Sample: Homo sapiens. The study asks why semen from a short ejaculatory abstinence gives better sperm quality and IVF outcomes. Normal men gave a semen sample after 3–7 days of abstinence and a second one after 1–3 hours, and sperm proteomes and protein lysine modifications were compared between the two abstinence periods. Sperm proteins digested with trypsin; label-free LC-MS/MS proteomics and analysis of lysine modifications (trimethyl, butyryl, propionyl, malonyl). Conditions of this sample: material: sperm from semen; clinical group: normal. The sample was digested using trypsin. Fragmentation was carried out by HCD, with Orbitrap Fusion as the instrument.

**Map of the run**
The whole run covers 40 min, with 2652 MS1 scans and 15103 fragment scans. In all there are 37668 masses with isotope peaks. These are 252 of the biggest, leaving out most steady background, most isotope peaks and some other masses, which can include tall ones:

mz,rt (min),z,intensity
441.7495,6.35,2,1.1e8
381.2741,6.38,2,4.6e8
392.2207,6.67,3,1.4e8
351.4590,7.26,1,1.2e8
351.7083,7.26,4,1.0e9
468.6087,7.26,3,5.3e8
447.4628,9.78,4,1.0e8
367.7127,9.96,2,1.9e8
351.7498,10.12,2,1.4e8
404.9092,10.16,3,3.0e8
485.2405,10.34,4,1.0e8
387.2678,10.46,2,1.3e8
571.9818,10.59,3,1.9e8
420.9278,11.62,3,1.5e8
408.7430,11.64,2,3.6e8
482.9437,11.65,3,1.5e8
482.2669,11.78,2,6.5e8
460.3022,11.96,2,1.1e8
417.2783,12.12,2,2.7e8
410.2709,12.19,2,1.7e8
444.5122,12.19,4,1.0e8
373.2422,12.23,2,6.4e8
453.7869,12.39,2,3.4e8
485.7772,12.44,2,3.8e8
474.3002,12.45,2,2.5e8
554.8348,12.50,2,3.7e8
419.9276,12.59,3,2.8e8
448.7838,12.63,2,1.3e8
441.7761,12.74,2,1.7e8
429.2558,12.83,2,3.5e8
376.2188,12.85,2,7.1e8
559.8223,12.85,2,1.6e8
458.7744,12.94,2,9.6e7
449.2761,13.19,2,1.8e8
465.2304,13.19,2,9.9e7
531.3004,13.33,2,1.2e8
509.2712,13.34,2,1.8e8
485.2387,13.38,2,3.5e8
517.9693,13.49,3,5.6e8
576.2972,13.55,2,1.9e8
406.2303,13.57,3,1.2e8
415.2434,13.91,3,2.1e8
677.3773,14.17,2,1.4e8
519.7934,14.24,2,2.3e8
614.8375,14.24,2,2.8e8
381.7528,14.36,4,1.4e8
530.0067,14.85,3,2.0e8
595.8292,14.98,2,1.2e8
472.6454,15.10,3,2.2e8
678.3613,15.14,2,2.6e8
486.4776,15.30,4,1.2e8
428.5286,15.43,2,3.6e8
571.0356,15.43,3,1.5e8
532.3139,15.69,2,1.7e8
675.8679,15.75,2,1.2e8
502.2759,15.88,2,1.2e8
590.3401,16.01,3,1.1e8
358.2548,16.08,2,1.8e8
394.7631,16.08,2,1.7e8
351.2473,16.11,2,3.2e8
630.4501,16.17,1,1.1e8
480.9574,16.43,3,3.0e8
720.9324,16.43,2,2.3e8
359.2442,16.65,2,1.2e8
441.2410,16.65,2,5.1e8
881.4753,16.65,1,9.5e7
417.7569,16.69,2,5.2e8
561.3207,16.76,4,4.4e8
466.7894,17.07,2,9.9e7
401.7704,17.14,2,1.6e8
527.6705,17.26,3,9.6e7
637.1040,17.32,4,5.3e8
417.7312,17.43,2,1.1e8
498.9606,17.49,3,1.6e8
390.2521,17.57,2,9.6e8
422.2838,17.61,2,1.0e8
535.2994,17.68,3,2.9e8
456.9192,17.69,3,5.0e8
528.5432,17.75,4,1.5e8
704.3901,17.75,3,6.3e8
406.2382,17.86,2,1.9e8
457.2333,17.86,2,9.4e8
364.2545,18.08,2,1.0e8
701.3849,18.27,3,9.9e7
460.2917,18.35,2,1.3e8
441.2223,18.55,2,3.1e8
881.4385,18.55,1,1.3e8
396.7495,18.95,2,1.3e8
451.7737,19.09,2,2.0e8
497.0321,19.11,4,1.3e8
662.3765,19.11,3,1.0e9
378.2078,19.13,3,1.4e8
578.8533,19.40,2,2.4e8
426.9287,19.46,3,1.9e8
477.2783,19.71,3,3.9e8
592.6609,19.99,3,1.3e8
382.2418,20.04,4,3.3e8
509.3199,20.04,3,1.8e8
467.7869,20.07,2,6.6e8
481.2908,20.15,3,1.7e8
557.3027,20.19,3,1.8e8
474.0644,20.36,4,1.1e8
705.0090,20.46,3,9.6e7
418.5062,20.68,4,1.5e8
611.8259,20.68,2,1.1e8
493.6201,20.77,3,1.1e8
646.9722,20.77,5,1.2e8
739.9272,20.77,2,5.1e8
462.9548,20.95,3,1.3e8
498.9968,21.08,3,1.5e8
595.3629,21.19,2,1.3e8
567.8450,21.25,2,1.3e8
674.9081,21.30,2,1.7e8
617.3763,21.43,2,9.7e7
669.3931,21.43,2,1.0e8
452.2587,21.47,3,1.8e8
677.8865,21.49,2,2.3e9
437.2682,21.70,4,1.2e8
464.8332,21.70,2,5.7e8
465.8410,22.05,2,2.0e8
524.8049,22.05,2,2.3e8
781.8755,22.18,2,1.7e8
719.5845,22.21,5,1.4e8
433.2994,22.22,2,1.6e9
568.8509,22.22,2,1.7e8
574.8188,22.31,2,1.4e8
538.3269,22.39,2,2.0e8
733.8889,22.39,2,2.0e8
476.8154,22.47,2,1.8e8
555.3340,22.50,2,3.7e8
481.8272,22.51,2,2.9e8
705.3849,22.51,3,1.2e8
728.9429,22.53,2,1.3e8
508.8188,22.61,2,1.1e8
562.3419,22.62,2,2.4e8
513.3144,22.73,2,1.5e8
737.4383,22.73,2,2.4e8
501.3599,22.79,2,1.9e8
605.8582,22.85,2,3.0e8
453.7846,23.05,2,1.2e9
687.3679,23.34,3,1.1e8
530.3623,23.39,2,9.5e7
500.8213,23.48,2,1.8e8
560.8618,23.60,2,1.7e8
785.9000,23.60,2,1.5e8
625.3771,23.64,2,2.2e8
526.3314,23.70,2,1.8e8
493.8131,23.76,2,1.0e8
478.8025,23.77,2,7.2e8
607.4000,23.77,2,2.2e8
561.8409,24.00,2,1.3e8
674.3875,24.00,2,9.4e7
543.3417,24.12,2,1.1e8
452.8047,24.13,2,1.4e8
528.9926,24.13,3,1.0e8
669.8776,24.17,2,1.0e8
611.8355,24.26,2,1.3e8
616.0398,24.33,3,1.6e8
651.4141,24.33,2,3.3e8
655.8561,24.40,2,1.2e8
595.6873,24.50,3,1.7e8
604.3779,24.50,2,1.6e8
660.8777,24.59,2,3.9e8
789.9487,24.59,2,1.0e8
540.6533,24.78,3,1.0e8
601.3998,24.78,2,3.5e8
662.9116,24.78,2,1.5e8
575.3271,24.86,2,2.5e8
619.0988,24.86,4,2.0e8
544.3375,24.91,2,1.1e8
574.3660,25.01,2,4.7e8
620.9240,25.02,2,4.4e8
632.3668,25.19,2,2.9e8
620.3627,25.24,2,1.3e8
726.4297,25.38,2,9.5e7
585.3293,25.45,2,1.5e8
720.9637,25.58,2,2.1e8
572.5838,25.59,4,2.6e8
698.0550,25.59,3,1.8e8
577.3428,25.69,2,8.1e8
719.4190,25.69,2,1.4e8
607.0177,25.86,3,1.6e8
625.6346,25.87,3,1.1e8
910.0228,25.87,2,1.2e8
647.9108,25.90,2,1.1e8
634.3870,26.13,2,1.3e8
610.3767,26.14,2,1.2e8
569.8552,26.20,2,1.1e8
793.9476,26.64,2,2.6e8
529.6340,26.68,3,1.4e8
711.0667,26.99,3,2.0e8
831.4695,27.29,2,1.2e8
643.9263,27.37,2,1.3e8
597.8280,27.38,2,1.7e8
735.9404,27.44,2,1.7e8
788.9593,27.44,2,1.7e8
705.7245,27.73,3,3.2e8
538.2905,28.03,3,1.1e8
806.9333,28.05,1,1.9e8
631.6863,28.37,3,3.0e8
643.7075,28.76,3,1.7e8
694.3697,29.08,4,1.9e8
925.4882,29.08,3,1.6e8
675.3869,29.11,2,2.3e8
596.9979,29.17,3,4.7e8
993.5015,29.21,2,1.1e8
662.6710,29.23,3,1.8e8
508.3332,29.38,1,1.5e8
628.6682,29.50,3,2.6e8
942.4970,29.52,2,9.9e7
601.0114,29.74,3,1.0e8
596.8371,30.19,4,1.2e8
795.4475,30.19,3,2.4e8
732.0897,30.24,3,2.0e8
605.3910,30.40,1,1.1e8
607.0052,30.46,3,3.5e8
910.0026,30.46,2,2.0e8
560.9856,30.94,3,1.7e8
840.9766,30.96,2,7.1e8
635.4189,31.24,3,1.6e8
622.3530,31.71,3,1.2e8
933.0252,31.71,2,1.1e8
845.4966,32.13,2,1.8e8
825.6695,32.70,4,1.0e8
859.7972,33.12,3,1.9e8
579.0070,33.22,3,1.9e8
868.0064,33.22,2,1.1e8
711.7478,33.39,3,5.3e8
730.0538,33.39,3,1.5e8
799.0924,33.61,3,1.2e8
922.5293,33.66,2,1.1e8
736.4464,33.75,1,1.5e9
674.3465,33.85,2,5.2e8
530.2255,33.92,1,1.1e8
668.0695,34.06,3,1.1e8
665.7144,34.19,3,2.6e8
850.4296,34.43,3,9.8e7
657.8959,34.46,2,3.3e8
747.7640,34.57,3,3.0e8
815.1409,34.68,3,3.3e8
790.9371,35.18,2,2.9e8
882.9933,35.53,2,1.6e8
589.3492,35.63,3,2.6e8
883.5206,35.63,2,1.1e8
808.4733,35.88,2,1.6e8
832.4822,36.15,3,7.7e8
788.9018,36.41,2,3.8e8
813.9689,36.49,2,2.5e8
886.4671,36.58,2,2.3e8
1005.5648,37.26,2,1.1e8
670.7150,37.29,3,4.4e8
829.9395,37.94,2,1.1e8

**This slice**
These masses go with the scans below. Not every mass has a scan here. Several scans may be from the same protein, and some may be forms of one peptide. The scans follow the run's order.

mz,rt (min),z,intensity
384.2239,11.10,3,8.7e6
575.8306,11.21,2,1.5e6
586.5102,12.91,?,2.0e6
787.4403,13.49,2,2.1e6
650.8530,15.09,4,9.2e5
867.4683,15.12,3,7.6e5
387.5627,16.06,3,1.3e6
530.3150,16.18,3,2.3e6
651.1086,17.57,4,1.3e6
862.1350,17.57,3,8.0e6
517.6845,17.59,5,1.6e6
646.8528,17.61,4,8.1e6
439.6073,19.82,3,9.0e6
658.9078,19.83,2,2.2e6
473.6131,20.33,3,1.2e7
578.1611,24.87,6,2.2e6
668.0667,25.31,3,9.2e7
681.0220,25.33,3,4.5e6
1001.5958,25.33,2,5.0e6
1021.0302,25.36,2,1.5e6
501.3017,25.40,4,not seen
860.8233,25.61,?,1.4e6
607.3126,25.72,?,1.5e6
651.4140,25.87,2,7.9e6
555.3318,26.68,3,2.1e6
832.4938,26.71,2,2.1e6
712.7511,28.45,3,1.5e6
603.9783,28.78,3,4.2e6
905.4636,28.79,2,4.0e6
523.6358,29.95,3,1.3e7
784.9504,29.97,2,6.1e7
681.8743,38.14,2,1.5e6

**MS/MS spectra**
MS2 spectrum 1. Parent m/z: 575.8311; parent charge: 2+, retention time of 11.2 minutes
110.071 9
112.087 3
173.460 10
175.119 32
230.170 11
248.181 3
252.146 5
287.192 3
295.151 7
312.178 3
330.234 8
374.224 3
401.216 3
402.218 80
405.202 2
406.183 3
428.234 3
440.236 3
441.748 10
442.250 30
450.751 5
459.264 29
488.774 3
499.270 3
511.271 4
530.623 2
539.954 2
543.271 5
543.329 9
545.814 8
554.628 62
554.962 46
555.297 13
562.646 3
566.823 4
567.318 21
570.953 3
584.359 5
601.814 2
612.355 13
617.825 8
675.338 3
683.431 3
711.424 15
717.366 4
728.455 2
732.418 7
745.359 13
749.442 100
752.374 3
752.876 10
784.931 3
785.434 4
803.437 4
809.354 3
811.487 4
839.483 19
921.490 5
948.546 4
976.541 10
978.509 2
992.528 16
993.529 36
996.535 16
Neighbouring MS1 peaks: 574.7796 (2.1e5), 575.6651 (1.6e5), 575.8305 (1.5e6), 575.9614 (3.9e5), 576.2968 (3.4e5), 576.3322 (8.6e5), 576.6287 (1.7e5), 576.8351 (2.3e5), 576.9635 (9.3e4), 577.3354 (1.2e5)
First choice: [TMT6plex]-GDPIVQHR
Estimated probability: 99%
Source protein: Signal transducer and activator of transcription 3 (STAT3, P40763)
Ion assignments: 110.071 -> imm(H) | 112.087 -> imm(R-NH3) | 175.119 -> y1 | 230.170 -> intact tag | 287.192 -> b1 | 295.151 -> y2-NH3 | 312.178 -> y2 | 374.224 -> a2 | 402.218 -> b2 | 440.236 -> y3 | 488.774 -> b7 2+ | 499.270 -> b3 | 566.823 -> precursor-H2O 2+ | 567.318 -> precursor-NH3 2+ | 584.359 -> a4 | 612.355 -> b4 | 683.431 -> a5 | 711.424 -> b5 | 732.418 -> y6-NH3 | 749.442 -> y6 | 811.487 -> a6 | 839.483 -> b6 | 948.546 -> a7 | 976.541 -> b7

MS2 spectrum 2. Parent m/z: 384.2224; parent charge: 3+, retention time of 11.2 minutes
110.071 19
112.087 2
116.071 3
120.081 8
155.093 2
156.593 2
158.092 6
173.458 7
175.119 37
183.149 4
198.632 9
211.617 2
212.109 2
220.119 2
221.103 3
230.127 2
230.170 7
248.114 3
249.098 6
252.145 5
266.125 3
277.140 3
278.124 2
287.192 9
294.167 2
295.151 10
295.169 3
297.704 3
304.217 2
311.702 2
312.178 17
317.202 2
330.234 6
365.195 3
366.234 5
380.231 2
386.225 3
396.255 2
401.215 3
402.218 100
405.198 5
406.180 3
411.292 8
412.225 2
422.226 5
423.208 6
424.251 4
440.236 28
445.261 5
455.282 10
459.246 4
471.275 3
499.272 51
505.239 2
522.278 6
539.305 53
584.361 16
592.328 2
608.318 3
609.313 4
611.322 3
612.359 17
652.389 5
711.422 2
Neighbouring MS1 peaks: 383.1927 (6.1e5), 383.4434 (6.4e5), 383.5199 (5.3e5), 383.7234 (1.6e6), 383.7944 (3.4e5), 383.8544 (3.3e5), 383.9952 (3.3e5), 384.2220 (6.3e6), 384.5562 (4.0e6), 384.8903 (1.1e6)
The same neutral mass as scan 1, at another charge and at about the same time. Shared peaks include scan 1's b1, b2, b3, b4, b5, y1, y2 and y3.
First choice: [TMT6plex]-GDPIVQHR
Estimated probability: 99%
Source protein: Signal transducer and activator of transcription 3 (STAT3, P40763)
Ion assignments: 110.071 -> imm(H) | 112.087 -> imm(R-NH3) | 156.593 -> y2 2+ | 158.092 -> y1-NH3 | 175.119 -> y1 | 212.109 -> y3-NH3 2+ | 230.170 -> intact tag | 266.125 -> internal QH | 287.192 -> b1 | 294.167 -> y2-H2O | 295.151 -> y2-NH3 | 312.178 -> y2 | 365.195 -> internal VQH | 402.218 -> b2 | 422.226 -> y3-H2O | 423.208 -> y3-NH3 | 440.236 -> y3 | 471.275 -> a3 | 499.272 -> b3 | 522.278 -> y4-NH3 | 539.305 -> y4 | 584.361 -> a4 | 612.359 -> b4 | 652.389 -> y5 | 711.422 -> b5

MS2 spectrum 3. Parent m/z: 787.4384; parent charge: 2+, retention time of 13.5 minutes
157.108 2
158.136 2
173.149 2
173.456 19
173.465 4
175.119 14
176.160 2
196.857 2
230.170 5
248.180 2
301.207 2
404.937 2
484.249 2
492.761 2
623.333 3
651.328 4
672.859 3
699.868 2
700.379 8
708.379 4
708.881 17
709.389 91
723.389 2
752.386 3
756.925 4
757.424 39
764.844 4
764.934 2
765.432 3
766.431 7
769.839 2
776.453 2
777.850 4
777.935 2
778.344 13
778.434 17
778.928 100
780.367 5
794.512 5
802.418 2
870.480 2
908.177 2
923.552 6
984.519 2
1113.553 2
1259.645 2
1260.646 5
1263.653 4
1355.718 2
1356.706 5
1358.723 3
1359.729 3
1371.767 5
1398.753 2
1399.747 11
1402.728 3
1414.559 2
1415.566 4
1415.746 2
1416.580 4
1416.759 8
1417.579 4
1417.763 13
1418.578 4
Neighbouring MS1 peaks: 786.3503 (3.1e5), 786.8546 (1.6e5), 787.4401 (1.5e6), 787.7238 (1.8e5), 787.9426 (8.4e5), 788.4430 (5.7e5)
First choice: [TMT6plex]-AAQEEYVK[TMT6plex]R and a sodium ion in place of a proton (+21.982 Da), position not fixed by the fragments
Estimated probability: 25%
Source protein: Fructose-bisphosphate aldolase A (ALDOA, P04075), if the peptide is right
Ion assignments: 157.108 -> y1-H2O | 175.119 -> y1 | 230.170 -> intact tag | 301.207 -> b1 | 623.333 -> a4 | 651.328 -> b4 | 700.379 -> b8 2+ | 778.434 -> precursor-H2O 2+ | 778.928 -> precursor-NH3 2+ | 780.367 -> b5 | 794.512 -> y4 | 923.552 -> y5 | 1371.767 -> a8 | 1399.747 -> b8

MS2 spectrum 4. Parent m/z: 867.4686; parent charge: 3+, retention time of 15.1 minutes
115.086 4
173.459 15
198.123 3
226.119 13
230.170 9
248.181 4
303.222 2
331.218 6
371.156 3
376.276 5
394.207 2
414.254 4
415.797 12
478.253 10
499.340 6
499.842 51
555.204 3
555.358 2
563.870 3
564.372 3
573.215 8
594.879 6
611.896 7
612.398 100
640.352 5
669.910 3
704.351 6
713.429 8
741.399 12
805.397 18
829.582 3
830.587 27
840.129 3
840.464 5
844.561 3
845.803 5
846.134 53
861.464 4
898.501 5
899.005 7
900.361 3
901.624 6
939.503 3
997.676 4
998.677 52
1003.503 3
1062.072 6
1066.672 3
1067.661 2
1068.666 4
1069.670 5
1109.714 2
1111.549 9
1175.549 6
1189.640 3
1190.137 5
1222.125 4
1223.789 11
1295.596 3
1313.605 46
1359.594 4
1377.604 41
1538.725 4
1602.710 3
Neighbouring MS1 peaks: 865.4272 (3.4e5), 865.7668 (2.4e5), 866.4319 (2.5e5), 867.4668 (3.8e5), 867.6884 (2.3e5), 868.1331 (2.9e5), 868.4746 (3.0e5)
First choice: [TMT6plex]-TM[Oxidation]PETPTGDSDPQPAPK[TMT6plex]K[TMT6plex]
Estimated probability: 99%
Source protein: Sperm protein associated with the nucleus on the X chromosome B1 (SPANXB1, Q9NS25)
Ion assignments: 198.123 -> internal PQ-CO | 226.119 -> internal PQ | 230.170 -> intact tag | 303.222 -> a1 | 331.218 -> b1 | 371.156 -> internal PTGD | 376.276 -> y1 | 394.207 -> internal PQPA | 414.254 -> b2-CH4SO | 415.797 -> y3 2+ | 478.253 -> b2 | 499.842 -> y5 2+ | 555.358 -> y6-NH3 2+ | 563.870 -> y6 2+ | 564.372 -> y6 2+ isotope | 573.215 -> internal PTGDSD | 612.398 -> y7 2+ | 640.352 -> b4-CH4SO | 669.910 -> y8 2+ | 704.351 -> b4 | 713.429 -> y9 2+ | 741.399 -> b5-CH4SO | 805.397 -> b5 | 830.587 -> y3 | 846.134 -> precursor-CH4SO 3+ | 861.464 -> precursor-H2O 3+ | 898.501 -> y13 2+ | 899.005 -> y13 2+ isotope | 901.624 -> y4 | 939.503 -> b7-CH4SO | 998.677 -> y5 | 1003.503 -> b7 | 1062.072 -> y16 2+ | 1109.714 -> y6-NH3 | 1111.549 -> b9-CH4SO | 1175.549 -> b9 | 1223.789 -> y7 | 1313.605 -> b11-CH4SO | 1359.594 -> b11-H2O | 1377.604 -> b11 | 1538.725 -> b13-CH4SO | 1602.710 -> b13

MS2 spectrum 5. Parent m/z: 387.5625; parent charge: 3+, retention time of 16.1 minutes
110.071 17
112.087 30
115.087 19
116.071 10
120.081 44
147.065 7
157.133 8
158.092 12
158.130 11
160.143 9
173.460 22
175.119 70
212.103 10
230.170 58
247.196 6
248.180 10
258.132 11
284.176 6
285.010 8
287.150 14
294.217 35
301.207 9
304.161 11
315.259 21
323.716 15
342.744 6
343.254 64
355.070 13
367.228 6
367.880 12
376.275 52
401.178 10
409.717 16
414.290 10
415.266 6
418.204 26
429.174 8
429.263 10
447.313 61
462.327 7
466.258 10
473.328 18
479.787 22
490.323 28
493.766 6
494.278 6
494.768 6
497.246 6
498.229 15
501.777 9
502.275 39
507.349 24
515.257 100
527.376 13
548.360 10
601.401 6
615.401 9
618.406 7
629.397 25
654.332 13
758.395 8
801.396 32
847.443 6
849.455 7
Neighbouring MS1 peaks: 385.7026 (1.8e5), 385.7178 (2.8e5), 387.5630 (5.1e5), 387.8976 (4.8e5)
First choice: [TMT6plex]-LFRPNER
Estimated probability: 99%
Source protein: Neutrophil cytosol factor 2 (NCF2, P19878)
Ion assignments: 112.087 -> imm(R-NH3) | 120.081 -> imm(F) | 158.092 -> y1-NH3 | 175.119 -> y1 | 212.103 -> internal PN | 230.170 -> intact tag | 258.132 -> y4 2+ | 304.161 -> y2 | 315.259 -> a1 | 323.716 -> b3 2+ | 343.254 -> b1 | 401.178 -> y3-NH3 | 409.717 -> y6 2+ | 418.204 -> y3 | 429.263 -> b5 2+ | 462.327 -> a2 | 490.323 -> b2 | 497.246 -> y4-H2O | 498.229 -> y4-NH3 | 515.257 -> y4 | 629.397 -> b3-NH3 | 654.332 -> y5-NH3 | 801.396 -> y6-NH3

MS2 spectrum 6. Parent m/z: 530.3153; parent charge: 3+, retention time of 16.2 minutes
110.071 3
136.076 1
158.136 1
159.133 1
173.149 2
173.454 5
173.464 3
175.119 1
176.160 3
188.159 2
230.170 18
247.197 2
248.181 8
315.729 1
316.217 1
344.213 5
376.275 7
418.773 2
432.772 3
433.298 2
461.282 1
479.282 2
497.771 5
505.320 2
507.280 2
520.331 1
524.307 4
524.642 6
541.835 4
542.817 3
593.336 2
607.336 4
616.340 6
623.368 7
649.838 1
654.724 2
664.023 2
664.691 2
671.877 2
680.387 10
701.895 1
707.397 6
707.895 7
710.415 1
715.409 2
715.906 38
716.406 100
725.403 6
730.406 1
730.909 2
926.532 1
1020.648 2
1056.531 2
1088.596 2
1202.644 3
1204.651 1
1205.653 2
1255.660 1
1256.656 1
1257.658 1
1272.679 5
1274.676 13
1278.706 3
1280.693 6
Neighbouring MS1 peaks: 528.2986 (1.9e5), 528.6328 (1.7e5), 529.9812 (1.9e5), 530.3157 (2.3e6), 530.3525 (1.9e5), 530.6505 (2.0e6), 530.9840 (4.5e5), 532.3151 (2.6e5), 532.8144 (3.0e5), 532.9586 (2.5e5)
First choice: [TMT6plex]-NYK[TMT6plex]GYEK[TMT6plex]
Estimated probability: 99%
Source protein: LIM and SH3 domain protein 1 (LASP1, Q14847) (or a close relative)
Ion assignments: 136.076 -> imm(Y) | 230.170 -> intact tag | 316.217 -> a1 | 344.213 -> b1 | 376.275 -> y1 | 432.772 -> b3 2+ | 461.282 -> b4 2+ | 479.282 -> a2 | 505.320 -> y2 | 507.280 -> b2 | 524.307 -> precursor-H2O 3+ | 524.642 -> precursor-NH3 3+ | 541.835 -> y5 2+ | 542.817 -> b5 2+ | 607.336 -> b6 2+ | 623.368 -> y6 2+ | 707.397 -> y4-H2O | 725.403 -> y4

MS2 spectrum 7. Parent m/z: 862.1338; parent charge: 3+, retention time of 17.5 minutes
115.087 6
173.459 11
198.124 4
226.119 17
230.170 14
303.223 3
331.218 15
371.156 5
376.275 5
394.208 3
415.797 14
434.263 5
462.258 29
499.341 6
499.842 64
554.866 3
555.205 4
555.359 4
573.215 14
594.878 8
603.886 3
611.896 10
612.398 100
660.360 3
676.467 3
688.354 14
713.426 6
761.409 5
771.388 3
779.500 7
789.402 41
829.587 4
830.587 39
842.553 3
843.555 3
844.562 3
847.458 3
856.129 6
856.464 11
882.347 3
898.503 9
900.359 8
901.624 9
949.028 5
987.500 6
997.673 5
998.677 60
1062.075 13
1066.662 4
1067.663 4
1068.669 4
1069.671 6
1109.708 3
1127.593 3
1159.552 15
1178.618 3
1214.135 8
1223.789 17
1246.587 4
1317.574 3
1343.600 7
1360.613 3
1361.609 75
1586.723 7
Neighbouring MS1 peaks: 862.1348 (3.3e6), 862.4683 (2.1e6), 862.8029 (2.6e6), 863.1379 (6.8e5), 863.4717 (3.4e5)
Relative to scan 4, the neutral mass is about 16.00 Da lighter. The peaks in common include that scan's y4, y5, y5 2+, y7, y7 2+, y9 2+, y13 2+ and y16 2+. Shifted by that mass: that scan's b2 to 462.258, b4 to 688.354, b5 to 789.402, b7 to 987.500, b9 to 1159.552.
First choice: [TMT6plex]-TMPETPTGDSDPQPAPK[TMT6plex]K[TMT6plex]
Estimated probability: 99%
Source protein: Sperm protein associated with the nucleus on the X chromosome B1 (SPANXB1, Q9NS25)
Ion assignments: 198.124 -> internal PQ-CO | 226.119 -> internal PQ | 230.170 -> intact tag | 303.223 -> a1 | 331.218 -> b1 | 371.156 -> internal PTGD | 376.275 -> y1 | 394.208 -> internal PQPA | 415.797 -> y3 2+ | 434.263 -> a2 | 462.258 -> b2 | 499.842 -> y5 2+ | 555.359 -> y6-NH3 2+ | 573.215 -> internal PTGDSD | 603.886 -> y7-NH3 2+ | 612.398 -> y7 2+ | 660.360 -> a4 | 688.354 -> b4 | 713.426 -> y9 2+ | 761.409 -> a5 | 771.388 -> b5-H2O | 789.402 -> b5 | 830.587 -> y3 | 856.129 -> precursor-H2O 3+ | 856.464 -> precursor-NH3 3+ | 898.503 -> y13 2+ | 901.624 -> y4 | 949.028 -> y14 2+ | 987.500 -> b7 | 998.677 -> y5 | 1062.075 -> y16 2+ | 1109.708 -> y6-NH3 | 1127.593 -> y17 2+ | 1159.552 -> b9 | 1223.789 -> y7 | 1246.587 -> b10 | 1343.600 -> b11-H2O | 1361.609 -> b11 | 1586.723 -> b13

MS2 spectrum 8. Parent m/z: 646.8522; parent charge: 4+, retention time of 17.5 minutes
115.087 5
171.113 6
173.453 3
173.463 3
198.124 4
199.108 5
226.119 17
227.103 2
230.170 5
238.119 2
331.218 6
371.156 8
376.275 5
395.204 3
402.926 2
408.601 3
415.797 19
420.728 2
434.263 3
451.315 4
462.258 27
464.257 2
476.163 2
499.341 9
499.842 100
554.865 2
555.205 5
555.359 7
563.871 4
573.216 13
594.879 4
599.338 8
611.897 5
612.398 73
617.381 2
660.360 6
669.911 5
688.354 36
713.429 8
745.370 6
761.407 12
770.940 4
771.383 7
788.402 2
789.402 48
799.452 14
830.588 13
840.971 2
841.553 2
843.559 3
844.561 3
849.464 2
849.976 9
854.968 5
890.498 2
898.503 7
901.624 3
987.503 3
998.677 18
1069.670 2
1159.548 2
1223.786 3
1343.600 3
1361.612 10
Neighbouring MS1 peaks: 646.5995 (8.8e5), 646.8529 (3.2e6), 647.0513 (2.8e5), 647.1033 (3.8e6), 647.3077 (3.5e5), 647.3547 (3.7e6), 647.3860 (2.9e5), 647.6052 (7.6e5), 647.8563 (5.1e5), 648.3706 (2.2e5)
Same neutral mass as scan 7, at another charge and at about the same time. Recurring here: that scan's y3 2+, y4, y5, y5 2+, y7, y7 2+, y9 2+ and y13 2+.
First choice: [TMT6plex]-TMPETPTGDSDPQPAPK[TMT6plex]K[TMT6plex]
Estimated probability: 99%
Source protein: Sperm protein associated with the nucleus on the X chromosome B1 (SPANXB1, Q9NS25)
Ion assignments: 171.113 -> internal TP-CO | 198.124 -> internal PQ-CO | 199.108 -> internal TP | 226.119 -> internal PQ | 227.103 -> internal PE | 230.170 -> intact tag | 331.218 -> b1 | 371.156 -> internal PTGD | 376.275 -> y1 | 408.601 -> y7 3+ | 415.797 -> y3 2+ | 434.263 -> a2 | 451.315 -> y4 2+ | 462.258 -> b2 | 499.842 -> y5 2+ | 555.359 -> y6-NH3 2+ | 563.871 -> y6 2+ | 573.216 -> internal PTGDSD | 599.338 -> y13 3+ | 612.398 -> y7 2+ | 660.360 -> a4 | 669.911 -> y8 2+ | 688.354 -> b4 | 713.429 -> y9 2+ | 761.407 -> a5 | 770.940 -> y10 2+ | 789.402 -> b5 | 799.452 -> y11 2+ | 830.588 -> y3 | 840.971 -> y12-H2O 2+ | 849.976 -> y12 2+ | 898.503 -> y13 2+ | 901.624 -> y4 | 987.503 -> b7 | 998.677 -> y5 | 1159.548 -> b9 | 1223.786 -> y7 | 1343.600 -> b11-H2O | 1361.612 -> b11

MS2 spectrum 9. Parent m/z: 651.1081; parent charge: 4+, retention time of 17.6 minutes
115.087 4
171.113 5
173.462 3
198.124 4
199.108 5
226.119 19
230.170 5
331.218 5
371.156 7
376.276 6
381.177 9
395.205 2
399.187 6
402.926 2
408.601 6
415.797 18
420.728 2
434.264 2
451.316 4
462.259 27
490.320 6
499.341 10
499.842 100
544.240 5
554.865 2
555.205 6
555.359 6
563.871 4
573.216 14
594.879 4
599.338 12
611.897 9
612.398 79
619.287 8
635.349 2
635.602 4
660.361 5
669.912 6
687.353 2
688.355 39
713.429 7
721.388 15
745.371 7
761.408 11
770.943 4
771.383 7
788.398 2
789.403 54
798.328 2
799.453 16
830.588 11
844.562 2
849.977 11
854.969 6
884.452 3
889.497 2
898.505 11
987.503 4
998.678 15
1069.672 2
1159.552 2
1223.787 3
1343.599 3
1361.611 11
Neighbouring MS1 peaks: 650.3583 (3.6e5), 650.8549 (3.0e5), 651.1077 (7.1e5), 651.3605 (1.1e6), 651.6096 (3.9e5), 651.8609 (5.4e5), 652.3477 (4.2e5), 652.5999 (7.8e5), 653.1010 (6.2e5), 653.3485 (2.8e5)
First choice: [TMT6plex]-TMPETP[Oxidation]TGDSDPQPAPK[TMT6plex]K[TMT6plex] with an M+1 precursor
Estimated probability: 90%
Source protein: Sperm protein associated with the nucleus on the X chromosome B1 (SPANXB1, Q9NS25)
Ion assignments: 198.124 -> internal PQ-CO | 226.119 -> internal PQ | 230.170 -> intact tag | 331.218 -> b1 | 376.276 -> y1 | 408.601 -> y7 3+ | 415.797 -> y3 2+ | 434.264 -> a2 | 451.316 -> y4 2+ | 462.259 -> b2 | 499.842 -> y5 2+ | 555.359 -> y6-NH3 2+ | 563.871 -> y6 2+ | 612.398 -> y7 2+ | 660.361 -> a4 | 669.912 -> y8 2+ | 688.355 -> b4 | 713.429 -> y9 2+ | 761.408 -> a5 | 770.943 -> y10 2+ | 789.403 -> b5 | 799.453 -> y11 2+ | 830.588 -> y3 | 849.977 -> y12 2+ | 998.678 -> y5 | 1223.787 -> y7

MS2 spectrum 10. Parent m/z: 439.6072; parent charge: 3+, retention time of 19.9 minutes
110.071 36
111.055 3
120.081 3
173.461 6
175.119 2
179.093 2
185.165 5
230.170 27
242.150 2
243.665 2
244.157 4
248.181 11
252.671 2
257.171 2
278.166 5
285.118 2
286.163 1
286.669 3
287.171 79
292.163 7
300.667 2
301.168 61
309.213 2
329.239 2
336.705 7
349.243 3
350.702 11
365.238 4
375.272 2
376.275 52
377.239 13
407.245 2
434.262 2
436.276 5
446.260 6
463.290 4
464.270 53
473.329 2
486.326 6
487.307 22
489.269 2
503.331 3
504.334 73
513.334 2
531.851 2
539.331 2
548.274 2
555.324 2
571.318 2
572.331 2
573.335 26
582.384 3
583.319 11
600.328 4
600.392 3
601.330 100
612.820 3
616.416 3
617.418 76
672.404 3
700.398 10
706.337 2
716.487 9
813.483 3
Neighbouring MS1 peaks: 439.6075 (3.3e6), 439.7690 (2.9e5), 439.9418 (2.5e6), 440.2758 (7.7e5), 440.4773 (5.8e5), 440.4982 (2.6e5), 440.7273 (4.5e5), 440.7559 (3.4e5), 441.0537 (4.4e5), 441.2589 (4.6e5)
First choice: [TMT6plex]-FSHVLQK[TMT6plex]
Estimated probability: 99%
Source protein: Brefeldin A-inhibited guanine nucleotide-exchange protein 2 (ARFGEF2, Q9Y6D5)
Ion assignments: 110.071 -> imm(H) | 120.081 -> imm(F) | 230.170 -> intact tag | 242.150 -> internal LQ | 244.157 -> y2-NH3 2+ | 252.671 -> y2 2+ | 292.163 -> b3-H2O 2+ | 301.168 -> b3 2+ | 309.213 -> y3 2+ | 349.243 -> a1 | 350.702 -> b4 2+ | 376.275 -> y1 | 377.239 -> b1 | 407.245 -> b5 2+ | 436.276 -> a2 | 446.260 -> b2-H2O | 464.270 -> b2 | 486.326 -> y2-H2O | 487.307 -> y2-NH3 | 504.334 -> y2 | 573.335 -> a3 | 583.319 -> b3-H2O | 600.392 -> y3-NH3 | 601.330 -> b3 | 617.418 -> y3 | 672.404 -> a4 | 700.398 -> b4 | 716.487 -> y4 | 813.483 -> b5

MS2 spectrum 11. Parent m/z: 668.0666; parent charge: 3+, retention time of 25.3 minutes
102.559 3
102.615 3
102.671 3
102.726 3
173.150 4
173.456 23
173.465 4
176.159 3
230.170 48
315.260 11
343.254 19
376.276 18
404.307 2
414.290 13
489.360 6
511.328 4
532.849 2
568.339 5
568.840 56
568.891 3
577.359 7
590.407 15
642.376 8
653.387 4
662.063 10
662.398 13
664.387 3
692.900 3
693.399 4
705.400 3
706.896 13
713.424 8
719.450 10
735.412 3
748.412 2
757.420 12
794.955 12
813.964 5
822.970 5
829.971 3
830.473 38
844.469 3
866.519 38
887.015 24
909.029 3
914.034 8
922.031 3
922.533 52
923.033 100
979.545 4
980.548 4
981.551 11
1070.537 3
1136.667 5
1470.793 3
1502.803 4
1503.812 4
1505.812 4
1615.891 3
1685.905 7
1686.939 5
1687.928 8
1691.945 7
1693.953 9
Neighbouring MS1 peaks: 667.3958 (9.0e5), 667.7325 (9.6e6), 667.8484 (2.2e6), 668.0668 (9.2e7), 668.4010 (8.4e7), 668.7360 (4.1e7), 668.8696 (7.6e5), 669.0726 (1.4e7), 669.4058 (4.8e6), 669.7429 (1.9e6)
First choice: [TMT6plex]-IAYSK[TMT6plex]DFETLK[TMT6plex]
Estimated probability: 99%
Source protein: Glutathione S-transferase class-mu 26 kDa isozyme (P08515, Schistosoma japonicum)
Ion assignments: 230.170 -> intact tag | 315.260 -> a1 | 343.254 -> b1 | 376.276 -> y1 | 414.290 -> b2 | 489.360 -> y2 | 511.328 -> b5 2+ | 568.840 -> b6 2+ | 577.359 -> b3 | 590.407 -> y3 | 642.376 -> b7 2+ | 662.063 -> precursor-H2O 3+ | 662.398 -> precursor-H2O 3+ isotope | 664.387 -> b4 | 706.896 -> b8 2+ | 713.424 -> y8 2+ | 719.450 -> y4 | 748.412 -> b9-H2O 2+ | 757.420 -> b9 2+ | 794.955 -> y9 2+ | 813.964 -> b10 2+ | 830.473 -> y10 2+ | 866.519 -> y5 | 981.551 -> y6 | 1136.667 -> b6

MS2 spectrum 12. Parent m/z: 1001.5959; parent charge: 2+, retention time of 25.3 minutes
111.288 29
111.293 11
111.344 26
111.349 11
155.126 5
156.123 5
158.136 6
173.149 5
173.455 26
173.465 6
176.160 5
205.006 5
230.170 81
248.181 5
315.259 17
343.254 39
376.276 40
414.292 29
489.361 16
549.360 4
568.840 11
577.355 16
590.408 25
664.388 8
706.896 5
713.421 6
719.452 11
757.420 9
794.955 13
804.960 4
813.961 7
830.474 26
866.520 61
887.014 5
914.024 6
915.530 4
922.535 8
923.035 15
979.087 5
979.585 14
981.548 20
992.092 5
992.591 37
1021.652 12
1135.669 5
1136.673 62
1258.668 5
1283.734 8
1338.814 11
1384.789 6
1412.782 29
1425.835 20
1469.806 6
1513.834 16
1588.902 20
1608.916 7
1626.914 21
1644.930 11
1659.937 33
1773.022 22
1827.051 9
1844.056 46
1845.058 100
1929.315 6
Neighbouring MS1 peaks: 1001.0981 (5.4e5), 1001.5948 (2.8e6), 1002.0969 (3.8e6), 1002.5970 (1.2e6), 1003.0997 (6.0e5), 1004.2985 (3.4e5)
The same neutral mass as scan 11, at another charge and at about the same time. Shared peaks include that scan's y2, y3, y4, y5, y6, y8 2+, y9 2+ and y10 2+.
First choice: [TMT6plex]-IAYSK[TMT6plex]DFETLK[TMT6plex]
Estimated probability: 99%
Source protein: Glutathione S-transferase class-mu 26 kDa isozyme (P08515, Schistosoma japonicum)
Ion assignments: 230.170 -> intact tag | 315.259 -> a1 | 343.254 -> b1 | 376.276 -> y1 | 414.292 -> b2 | 489.361 -> y2 | 549.360 -> a3 | 568.840 -> b6 2+ | 577.355 -> b3 | 590.408 -> y3 | 664.388 -> b4 | 706.896 -> b8 2+ | 713.421 -> y8 2+ | 719.452 -> y4 | 757.420 -> b9 2+ | 794.955 -> y9 2+ | 804.960 -> b10-H2O 2+ | 813.961 -> b10 2+ | 830.474 -> y10 2+ | 866.520 -> y5 | 981.548 -> y6 | 992.591 -> precursor-H2O 2+ | 1021.652 -> b5 | 1136.673 -> b6 | 1283.734 -> b7 | 1338.814 -> y7 | 1384.789 -> a8 | 1412.782 -> b8 | 1425.835 -> y8 | 1513.834 -> b9 | 1588.902 -> y9 | 1608.916 -> b10-H2O | 1626.914 -> b10 | 1659.937 -> y10

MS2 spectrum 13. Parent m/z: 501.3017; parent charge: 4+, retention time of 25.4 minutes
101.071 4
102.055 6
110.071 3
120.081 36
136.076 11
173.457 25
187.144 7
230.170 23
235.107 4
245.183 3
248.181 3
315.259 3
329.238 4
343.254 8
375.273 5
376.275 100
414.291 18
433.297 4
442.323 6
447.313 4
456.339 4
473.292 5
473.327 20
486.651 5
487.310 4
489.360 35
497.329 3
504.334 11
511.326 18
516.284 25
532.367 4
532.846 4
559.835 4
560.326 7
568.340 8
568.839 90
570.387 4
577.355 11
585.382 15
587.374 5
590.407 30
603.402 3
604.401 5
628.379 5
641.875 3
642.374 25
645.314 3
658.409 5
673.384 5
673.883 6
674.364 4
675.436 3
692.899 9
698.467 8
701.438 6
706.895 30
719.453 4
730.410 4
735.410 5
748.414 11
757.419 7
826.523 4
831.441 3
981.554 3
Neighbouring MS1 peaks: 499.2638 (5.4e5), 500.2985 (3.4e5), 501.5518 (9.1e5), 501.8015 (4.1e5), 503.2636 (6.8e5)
The same neutral mass as scan 11, at another charge and at about the same time. Shared peaks include scan 11's b7 2+, b8 2+, b9 2+, y1, y2, y3, y4 and y6.
First choice: [TMT6plex]-IAYSK[TMT6plex]DFETLK[TMT6plex]
Estimated probability: 99%
Source protein: Glutathione S-transferase class-mu 26 kDa isozyme (P08515, Schistosoma japonicum)
Ion assignments: 102.055 -> imm(E) | 120.081 -> imm(F) | 136.076 -> imm(Y) | 230.170 -> intact tag | 235.107 -> internal AY | 245.183 -> y2 2+ | 315.259 -> a1 | 343.254 -> b1 | 376.275 -> y1 | 414.291 -> b2 | 473.292 -> internal K[TMT6plex]D | 489.360 -> y2 | 511.326 -> b5 2+ | 559.835 -> b6-H2O 2+ | 560.326 -> b6-NH3 2+ | 568.839 -> b6 2+ | 577.355 -> b3 | 590.407 -> y3 | 642.374 -> b7 2+ | 701.438 -> y4-H2O | 706.895 -> b8 2+ | 719.453 -> y4 | 748.414 -> b9-H2O 2+ | 757.419 -> b9 2+ | 981.554 -> y6

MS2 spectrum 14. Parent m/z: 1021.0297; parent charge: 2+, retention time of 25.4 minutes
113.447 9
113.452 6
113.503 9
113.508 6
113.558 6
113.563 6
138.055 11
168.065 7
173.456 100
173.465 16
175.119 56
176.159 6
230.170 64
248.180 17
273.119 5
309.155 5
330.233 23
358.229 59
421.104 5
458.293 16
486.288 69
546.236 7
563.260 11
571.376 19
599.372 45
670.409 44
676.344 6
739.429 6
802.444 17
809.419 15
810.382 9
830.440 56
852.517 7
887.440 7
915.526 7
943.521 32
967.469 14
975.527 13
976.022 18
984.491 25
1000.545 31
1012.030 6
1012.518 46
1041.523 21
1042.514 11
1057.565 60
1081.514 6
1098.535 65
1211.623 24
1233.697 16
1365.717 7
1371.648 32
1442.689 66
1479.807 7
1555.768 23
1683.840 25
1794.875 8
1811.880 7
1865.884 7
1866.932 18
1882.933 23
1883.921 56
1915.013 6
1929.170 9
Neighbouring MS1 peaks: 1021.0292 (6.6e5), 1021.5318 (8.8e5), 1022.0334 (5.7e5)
First choice: [TMT6plex]-QQIAC[Carbamidomethyl]IGGPPNIC[Carbamidomethyl]LDR
Estimated probability: 99%
Source protein: Signal transducer and activator of transcription 3 (STAT3, P40763)
Ion assignments: 175.119 -> y1 | 230.170 -> intact tag | 273.119 -> y2-NH3 | 309.155 -> internal PPN | 330.233 -> a1 | 358.229 -> b1 | 458.293 -> a2 | 486.288 -> b2 | 546.236 -> y4-NH3 | 563.260 -> y4 | 571.376 -> a3 | 599.372 -> b3 | 670.409 -> b4 | 676.344 -> y5 | 802.444 -> a5 | 830.440 -> b5 | 887.440 -> y7 | 915.526 -> a6 | 943.521 -> b6 | 967.469 -> y8-NH3 | 984.491 -> y8 | 1000.545 -> b7 | 1012.030 -> precursor-H2O 2+ | 1012.518 -> precursor-NH3 2+ | 1041.523 -> y9 | 1057.565 -> b8 | 1081.514 -> y10-NH3 | 1098.535 -> y10 | 1211.623 -> y11 | 1365.717 -> b11 | 1371.648 -> y12 | 1442.689 -> y13 | 1555.768 -> y14 | 1683.840 -> y15 | 1866.932 -> b15

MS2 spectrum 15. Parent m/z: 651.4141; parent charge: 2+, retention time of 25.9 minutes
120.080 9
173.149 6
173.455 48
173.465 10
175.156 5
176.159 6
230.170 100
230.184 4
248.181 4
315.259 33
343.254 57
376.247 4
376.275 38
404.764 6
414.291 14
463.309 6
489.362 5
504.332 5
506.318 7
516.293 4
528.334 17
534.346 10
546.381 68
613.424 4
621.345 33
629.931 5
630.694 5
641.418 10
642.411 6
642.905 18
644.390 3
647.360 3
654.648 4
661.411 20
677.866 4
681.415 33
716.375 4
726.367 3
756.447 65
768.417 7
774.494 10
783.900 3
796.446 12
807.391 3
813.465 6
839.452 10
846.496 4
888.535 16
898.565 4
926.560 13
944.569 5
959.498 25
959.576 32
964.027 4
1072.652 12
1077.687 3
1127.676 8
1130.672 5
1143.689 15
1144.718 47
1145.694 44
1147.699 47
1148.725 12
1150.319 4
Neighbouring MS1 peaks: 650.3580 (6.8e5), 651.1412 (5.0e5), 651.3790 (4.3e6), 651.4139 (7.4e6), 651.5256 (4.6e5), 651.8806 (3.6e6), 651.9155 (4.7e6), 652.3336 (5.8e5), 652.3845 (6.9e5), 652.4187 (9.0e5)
First choice: [TMT6plex]-IANLN[Deamidated]GLK[TMT6plex]
Estimated probability: 99%
Source protein: Dynein axonemal light chain 1 (DNAL1, Q4LDG9)
Ion assignments: 230.170 -> intact tag | 315.259 -> a1 | 343.254 -> b1 | 376.275 -> y1 | 414.291 -> b2 | 489.362 -> y2 | 528.334 -> b3 | 546.381 -> y3 | 613.424 -> a4 | 641.418 -> b4 | 642.411 -> precursor-H2O 2+ | 642.905 -> precursor-NH3 2+ | 644.390 -> y4-NH3 | 661.411 -> y4 | 756.447 -> b5 | 774.494 -> y5 | 796.446 -> b6-NH3 | 813.465 -> b6 | 888.535 -> y6 | 926.560 -> b7 | 959.576 -> y7

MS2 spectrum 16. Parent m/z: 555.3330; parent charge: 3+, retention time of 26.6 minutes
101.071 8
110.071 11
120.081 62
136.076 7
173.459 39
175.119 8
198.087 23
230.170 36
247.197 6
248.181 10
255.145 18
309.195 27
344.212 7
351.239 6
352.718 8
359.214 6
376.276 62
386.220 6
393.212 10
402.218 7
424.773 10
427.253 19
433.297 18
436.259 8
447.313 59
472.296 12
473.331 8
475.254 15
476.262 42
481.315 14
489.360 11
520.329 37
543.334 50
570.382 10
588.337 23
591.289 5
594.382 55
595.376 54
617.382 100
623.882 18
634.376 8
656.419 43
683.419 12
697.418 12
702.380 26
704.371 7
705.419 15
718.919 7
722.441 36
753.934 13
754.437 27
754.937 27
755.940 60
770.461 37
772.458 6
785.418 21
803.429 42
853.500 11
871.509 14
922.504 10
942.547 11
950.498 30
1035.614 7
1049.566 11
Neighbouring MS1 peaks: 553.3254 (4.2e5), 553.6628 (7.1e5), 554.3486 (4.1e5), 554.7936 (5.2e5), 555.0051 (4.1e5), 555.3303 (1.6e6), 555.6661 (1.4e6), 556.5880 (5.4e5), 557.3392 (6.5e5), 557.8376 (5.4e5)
First choice: [TMT6plex]-ELALNTAQFAK[TMT6plex]
Estimated probability: 99%
Source protein: Sorting nexin-1 (SNX1, Q13596)
Ion assignments: 101.071 -> imm(Q) | 120.081 -> imm(F) | 230.170 -> intact tag | 359.214 -> b1 | 376.276 -> y1 | 447.313 -> y2 | 472.296 -> b2 | 543.334 -> b3 | 588.337 -> y9-NH3 2+ | 594.382 -> y3 | 656.419 -> b4 | 705.419 -> y4-NH3 | 722.441 -> y4 | 770.461 -> b5 | 853.500 -> b6-H2O | 871.509 -> b6 | 942.547 -> b7

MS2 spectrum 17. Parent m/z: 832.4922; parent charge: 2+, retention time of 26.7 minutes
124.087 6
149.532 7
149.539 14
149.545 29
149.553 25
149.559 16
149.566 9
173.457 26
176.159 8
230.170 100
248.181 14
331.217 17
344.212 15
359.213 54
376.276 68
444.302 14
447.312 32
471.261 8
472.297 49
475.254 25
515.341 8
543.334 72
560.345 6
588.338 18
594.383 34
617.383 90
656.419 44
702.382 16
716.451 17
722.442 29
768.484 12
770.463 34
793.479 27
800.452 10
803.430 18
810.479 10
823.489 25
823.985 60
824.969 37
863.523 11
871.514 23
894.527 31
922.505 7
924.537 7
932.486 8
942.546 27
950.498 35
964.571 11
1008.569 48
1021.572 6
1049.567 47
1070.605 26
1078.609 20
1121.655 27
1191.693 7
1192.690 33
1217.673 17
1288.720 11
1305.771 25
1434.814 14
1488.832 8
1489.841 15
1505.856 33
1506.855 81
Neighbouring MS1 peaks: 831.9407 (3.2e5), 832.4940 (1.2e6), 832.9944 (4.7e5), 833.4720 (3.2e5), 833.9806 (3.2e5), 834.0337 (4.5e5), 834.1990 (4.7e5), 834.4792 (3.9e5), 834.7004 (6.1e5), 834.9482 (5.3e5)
The same neutral mass as scan 16, at another charge and at about the same time. Recurring here: that scan's b4, b5, b6, b7, y1, y2, y3 and y4.
First choice: [TMT6plex]-ELALNTAQFAK[TMT6plex]
Estimated probability: 99%
Source protein: Sorting nexin-1 (SNX1, Q13596)
Ion assignments: 230.170 -> intact tag | 331.217 -> a1 | 359.213 -> b1 | 376.276 -> y1 | 444.302 -> a2 | 447.312 -> y2 | 472.297 -> b2 | 515.341 -> a3 | 543.334 -> b3 | 588.338 -> y9-NH3 2+ | 594.383 -> y3 | 656.419 -> b4 | 722.442 -> y4 | 770.463 -> b5 | 793.479 -> y5 | 823.489 -> precursor-H2O 2+ | 823.985 -> precursor-NH3 2+ | 871.514 -> b6 | 894.527 -> y6 | 924.537 -> b7-H2O | 942.546 -> b7 | 1008.569 -> y7 | 1070.605 -> b8 | 1121.655 -> y8 | 1192.690 -> y9 | 1217.673 -> b9 | 1288.720 -> b10 | 1305.771 -> y10

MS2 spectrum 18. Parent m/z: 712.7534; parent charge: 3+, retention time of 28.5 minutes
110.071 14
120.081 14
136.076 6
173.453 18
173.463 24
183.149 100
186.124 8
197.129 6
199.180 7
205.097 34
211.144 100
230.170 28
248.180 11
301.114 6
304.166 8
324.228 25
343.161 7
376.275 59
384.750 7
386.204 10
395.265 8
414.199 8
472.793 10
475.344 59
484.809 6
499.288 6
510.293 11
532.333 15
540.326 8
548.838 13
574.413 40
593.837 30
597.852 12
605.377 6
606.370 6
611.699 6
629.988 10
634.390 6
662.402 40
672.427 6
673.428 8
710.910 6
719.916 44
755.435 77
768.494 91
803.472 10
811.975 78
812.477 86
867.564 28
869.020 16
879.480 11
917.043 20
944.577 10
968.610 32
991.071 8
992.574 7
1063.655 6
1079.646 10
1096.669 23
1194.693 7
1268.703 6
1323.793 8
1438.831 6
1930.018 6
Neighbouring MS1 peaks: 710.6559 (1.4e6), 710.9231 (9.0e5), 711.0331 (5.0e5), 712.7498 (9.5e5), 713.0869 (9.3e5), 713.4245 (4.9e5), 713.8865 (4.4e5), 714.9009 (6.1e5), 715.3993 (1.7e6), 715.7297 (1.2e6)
First choice: FGVPIIADGGIQTVGHVVK[TMT6plex]
Estimated probability: 99%
Source protein: Inosine-5'-monophosphate dehydrogenase 1 (IMPDH1, P20839)
Ion assignments: 110.071 -> imm(H) | 120.081 -> imm(F) | 183.149 -> internal PI-CO | 197.129 -> internal VP | 205.097 -> b2 | 211.144 -> internal PI | 230.170 -> intact tag | 301.114 -> internal ADGG | 304.166 -> b3 | 324.228 -> internal PII | 343.161 -> internal DGGI | 376.275 -> y1 | 384.750 -> y5 2+ | 386.204 -> internal QTVG | 395.265 -> internal PIIA | 475.344 -> y2 | 484.809 -> y7 2+ | 510.293 -> internal PIIAD | 540.326 -> y8-NH3 2+ | 548.838 -> y8 2+ | 574.413 -> y3 | 605.377 -> y9 2+ | 611.699 -> y16 3+ | 662.402 -> y11 2+ | 710.910 -> y12-H2O 2+ | 719.916 -> y12 2+ | 755.435 -> y13 2+ | 768.494 -> y5 | 811.975 -> y14 2+ | 812.477 -> y14 2+ isotope | 867.564 -> y6 | 917.043 -> y16 2+ | 968.610 -> y7 | 1079.646 -> y8-NH3 | 1096.669 -> y8 | 1323.793 -> y11 | 1438.831 -> y12

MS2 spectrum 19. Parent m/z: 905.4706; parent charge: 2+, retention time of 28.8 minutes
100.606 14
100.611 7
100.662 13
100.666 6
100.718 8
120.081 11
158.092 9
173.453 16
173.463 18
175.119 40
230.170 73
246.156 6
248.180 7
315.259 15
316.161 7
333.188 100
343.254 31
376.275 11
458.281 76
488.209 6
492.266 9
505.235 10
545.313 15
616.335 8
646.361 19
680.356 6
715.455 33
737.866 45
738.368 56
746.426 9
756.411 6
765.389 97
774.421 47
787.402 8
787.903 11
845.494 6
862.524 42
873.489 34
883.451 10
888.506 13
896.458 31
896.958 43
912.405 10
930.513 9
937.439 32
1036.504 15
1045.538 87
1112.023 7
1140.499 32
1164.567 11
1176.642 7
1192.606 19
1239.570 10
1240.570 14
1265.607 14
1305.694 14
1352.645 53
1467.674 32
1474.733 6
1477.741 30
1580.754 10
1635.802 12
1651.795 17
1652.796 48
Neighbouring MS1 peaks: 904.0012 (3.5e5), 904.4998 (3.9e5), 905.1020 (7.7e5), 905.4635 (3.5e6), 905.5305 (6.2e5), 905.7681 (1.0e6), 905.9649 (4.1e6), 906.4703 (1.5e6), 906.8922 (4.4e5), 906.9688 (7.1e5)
First choice: [TMT6plex]-LDSTQVGDFLGDSAR
Estimated probability: 90%
Source protein: Brefeldin A-inhibited guanine nucleotide-exchange protein 2 (ARFGEF2, Q9Y6D5)
Ion assignments: 120.081 -> imm(F) | 158.092 -> y1-NH3 | 175.119 -> y1 | 230.170 -> intact tag | 246.156 -> y2 | 315.259 -> a1 | 316.161 -> y3-NH3 | 333.188 -> y3 | 343.254 -> b1 | 458.281 -> b2 | 488.209 -> y5-NH3 | 505.235 -> y5 | 545.313 -> b3 | 646.361 -> b4 | 746.426 -> a5 | 756.411 -> b5-H2O | 765.389 -> y7 | 774.421 -> b5 | 845.494 -> a6 | 873.489 -> b6 | 896.458 -> precursor-H2O 2+ | 896.958 -> precursor-NH3 2+ | 930.513 -> b7 | 937.439 -> y9 | 1036.504 -> y10 | 1045.538 -> b8 | 1164.567 -> y11 | 1192.606 -> b9 | 1265.607 -> y12 | 1305.694 -> b10 | 1352.645 -> y13 | 1467.674 -> y14 | 1477.741 -> b12 | 1635.802 -> b14

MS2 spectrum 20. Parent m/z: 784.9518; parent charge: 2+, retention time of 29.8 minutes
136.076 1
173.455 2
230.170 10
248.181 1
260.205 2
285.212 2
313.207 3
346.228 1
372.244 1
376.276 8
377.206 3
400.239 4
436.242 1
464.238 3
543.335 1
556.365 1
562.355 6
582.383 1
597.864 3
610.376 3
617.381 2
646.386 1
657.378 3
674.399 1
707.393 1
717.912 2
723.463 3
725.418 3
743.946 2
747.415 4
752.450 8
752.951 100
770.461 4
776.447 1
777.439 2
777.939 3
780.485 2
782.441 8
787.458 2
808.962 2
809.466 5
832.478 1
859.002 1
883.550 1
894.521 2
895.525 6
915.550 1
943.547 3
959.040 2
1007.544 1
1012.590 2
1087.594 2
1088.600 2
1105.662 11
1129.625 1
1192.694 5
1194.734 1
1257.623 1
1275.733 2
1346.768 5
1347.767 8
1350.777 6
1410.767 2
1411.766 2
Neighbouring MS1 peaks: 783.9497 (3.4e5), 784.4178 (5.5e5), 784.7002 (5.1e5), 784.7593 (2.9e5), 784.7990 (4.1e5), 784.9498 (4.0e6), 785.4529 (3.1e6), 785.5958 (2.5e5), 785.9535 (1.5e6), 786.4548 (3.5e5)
First choice: [TMT6plex]-M[Oxidation]SPILGYWK[TMT6plex]
Estimated probability: 99%
Source protein: Glutathione S-transferase class-mu 26 kDa isozyme (P08515, Schistosoma japonicum)
Ion assignments: 136.076 -> imm(Y) | 230.170 -> intact tag | 376.276 -> y1 | 377.206 -> b1 | 400.239 -> b2-CH4SO | 436.242 -> a2 | 464.238 -> b2 | 562.355 -> y2 | 610.376 -> b4-CH4SO | 723.463 -> b5-CH4SO | 725.418 -> y3 | 752.951 -> precursor-CH4SO 2+ | 780.485 -> b6-CH4SO | 782.441 -> y4 | 787.458 -> b5 | 895.525 -> y5 | 943.547 -> b7-CH4SO | 1007.544 -> b7 | 1105.662 -> y7 | 1129.625 -> b8-CH4SO | 1192.694 -> y8

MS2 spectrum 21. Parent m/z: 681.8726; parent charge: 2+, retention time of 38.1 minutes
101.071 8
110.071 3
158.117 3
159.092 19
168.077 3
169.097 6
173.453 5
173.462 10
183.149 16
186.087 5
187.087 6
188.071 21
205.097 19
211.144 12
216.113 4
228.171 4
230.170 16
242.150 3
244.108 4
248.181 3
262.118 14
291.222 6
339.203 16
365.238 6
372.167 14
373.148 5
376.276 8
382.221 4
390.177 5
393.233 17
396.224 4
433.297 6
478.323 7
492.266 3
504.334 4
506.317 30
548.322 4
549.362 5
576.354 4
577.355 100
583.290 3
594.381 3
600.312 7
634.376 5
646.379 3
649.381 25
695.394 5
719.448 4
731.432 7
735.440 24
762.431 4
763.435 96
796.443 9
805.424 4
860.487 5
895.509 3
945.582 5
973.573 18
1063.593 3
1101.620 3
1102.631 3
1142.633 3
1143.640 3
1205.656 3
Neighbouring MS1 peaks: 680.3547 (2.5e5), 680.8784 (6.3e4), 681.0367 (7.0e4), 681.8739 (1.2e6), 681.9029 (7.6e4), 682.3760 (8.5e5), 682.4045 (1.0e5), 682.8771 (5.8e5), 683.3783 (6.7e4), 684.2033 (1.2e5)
First choice: [TMT6plex]-YIAWPLQGW
Estimated probability: 99%
Source protein: Glutathione S-transferase class-mu 26 kDa isozyme (P08515, Schistosoma japonicum)
Ion assignments: 101.071 -> imm(Q) | 159.092 -> imm(W) | 183.149 -> internal PL-CO | 186.087 -> internal QG | 187.087 -> y1-H2O | 205.097 -> y1 | 211.144 -> internal PL | 230.170 -> intact tag | 242.150 -> internal LQ | 244.108 -> y2-H2O | 262.118 -> y2 | 339.203 -> internal PLQ | 365.238 -> a1 | 372.167 -> y3-H2O | 373.148 -> y3-NH3 | 390.177 -> y3 | 393.233 -> b1 | 396.224 -> internal PLQG | 478.323 -> a2 | 506.317 -> b2 | 549.362 -> a3 | 577.355 -> b3 | 583.290 -> y5-NH3 | 600.312 -> y5 | 735.440 -> a4 | 763.435 -> b4 | 860.487 -> b5 | 945.582 -> a6 | 973.573 -> b6 | 1101.620 -> b7 | 1102.631 -> b7 isotope

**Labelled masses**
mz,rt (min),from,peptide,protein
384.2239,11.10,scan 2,[TMT6plex]-GDPIVQHR,STAT3
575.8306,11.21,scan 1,[TMT6plex]-GDPIVQHR,STAT3
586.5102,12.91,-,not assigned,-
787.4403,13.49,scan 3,"[TMT6plex]-AAQEEYVK[TMT6plex]R, carrying a sodium ion in place of a proton (+21.982 Da) at an undetermined site (only a guess)","ALDOA, if the peptide is right"
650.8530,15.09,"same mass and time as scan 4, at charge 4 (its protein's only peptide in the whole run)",[TMT6plex]-TM[Oxidation]PETPTGDSDPQPAPK[TMT6plex]K[TMT6plex],SPANXB1 (rests on one peptide)
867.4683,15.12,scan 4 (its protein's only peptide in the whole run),[TMT6plex]-TM[Oxidation]PETPTGDSDPQPAPK[TMT6plex]K[TMT6plex],SPANXB1 (rests on one peptide)
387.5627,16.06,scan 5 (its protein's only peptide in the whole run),[TMT6plex]-LFRPNER,NCF2 (rests on one peptide)
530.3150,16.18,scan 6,[TMT6plex]-NYK[TMT6plex]GYEK[TMT6plex],LASP1 (or a close relative)
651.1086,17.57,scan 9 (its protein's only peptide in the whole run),[TMT6plex]-TMPETP[Oxidation]TGDSDPQPAPK[TMT6plex]K[TMT6plex] with an M+1 precursor,SPANXB1 (rests on one peptide)
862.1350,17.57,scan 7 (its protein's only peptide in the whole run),[TMT6plex]-TMPETPTGDSDPQPAPK[TMT6plex]K[TMT6plex],SPANXB1 (rests on one peptide)
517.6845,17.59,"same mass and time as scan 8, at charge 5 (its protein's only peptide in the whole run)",[TMT6plex]-TMPETPTGDSDPQPAPK[TMT6plex]K[TMT6plex],SPANXB1 (rests on one peptide)
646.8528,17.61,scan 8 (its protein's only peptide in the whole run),[TMT6plex]-TMPETPTGDSDPQPAPK[TMT6plex]K[TMT6plex],SPANXB1 (rests on one peptide)
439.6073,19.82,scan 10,[TMT6plex]-FSHVLQK[TMT6plex],ARFGEF2
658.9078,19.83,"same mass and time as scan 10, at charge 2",[TMT6plex]-FSHVLQK[TMT6plex],ARFGEF2
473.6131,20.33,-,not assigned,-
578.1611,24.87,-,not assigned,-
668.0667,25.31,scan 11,[TMT6plex]-IAYSK[TMT6plex]DFETLK[TMT6plex],Glutathione S-transferase class-mu 26 kDa isozyme (P08515)
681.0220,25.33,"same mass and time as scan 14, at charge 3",[TMT6plex]-QQIAC[Carbamidomethyl]IGGPPNIC[Carbamidomethyl]LDR,STAT3
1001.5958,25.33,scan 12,[TMT6plex]-IAYSK[TMT6plex]DFETLK[TMT6plex],Glutathione S-transferase class-mu 26 kDa isozyme (P08515)
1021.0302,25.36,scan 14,[TMT6plex]-QQIAC[Carbamidomethyl]IGGPPNIC[Carbamidomethyl]LDR,STAT3
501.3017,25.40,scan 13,[TMT6plex]-IAYSK[TMT6plex]DFETLK[TMT6plex],Glutathione S-transferase class-mu 26 kDa isozyme (P08515)
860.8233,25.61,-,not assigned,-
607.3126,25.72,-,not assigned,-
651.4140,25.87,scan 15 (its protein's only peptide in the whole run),[TMT6plex]-IANLN[Deamidated]GLK[TMT6plex],DNAL1 (rests on one peptide)
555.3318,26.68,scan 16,[TMT6plex]-ELALNTAQFAK[TMT6plex],SNX1
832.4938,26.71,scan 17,[TMT6plex]-ELALNTAQFAK[TMT6plex],SNX1
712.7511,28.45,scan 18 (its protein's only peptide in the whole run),FGVPIIADGGIQTVGHVVK[TMT6plex],IMPDH1 (rests on one peptide)
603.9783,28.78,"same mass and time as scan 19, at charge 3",[TMT6plex]-LDSTQVGDFLGDSAR,ARFGEF2
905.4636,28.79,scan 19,[TMT6plex]-LDSTQVGDFLGDSAR,ARFGEF2
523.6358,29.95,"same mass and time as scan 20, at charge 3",[TMT6plex]-M[Oxidation]SPILGYWK[TMT6plex],Glutathione S-transferase class-mu 26 kDa isozyme (P08515)
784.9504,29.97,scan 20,[TMT6plex]-M[Oxidation]SPILGYWK[TMT6plex],Glutathione S-transferase class-mu 26 kDa isozyme (P08515)
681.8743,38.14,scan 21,[TMT6plex]-YIAWPLQGW,Glutathione S-transferase class-mu 26 kDa isozyme (P08515)

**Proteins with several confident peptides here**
- Scans 1, 2 and 14: 2 peptides of Signal transducer and activator of transcription 3 (STAT3, P40763). These scans cover residues 247-262 and 295-302 of its 770 residues.
- Scans 10 and 19: 2 peptides of Brefeldin A-inhibited guanine nucleotide-exchange protein 2 (ARFGEF2, Q9Y6D5). These scans cover residues 366-372 and 688-702 of its 1785 residues.
- Scans 11, 12, 13, 20 and 21: 3 peptides of Glutathione S-transferase class-mu 26 kDa isozyme (P08515, Schistosoma japonicum). These scans cover residues 1-9, 109-119 and 198-206 of its 218 residues.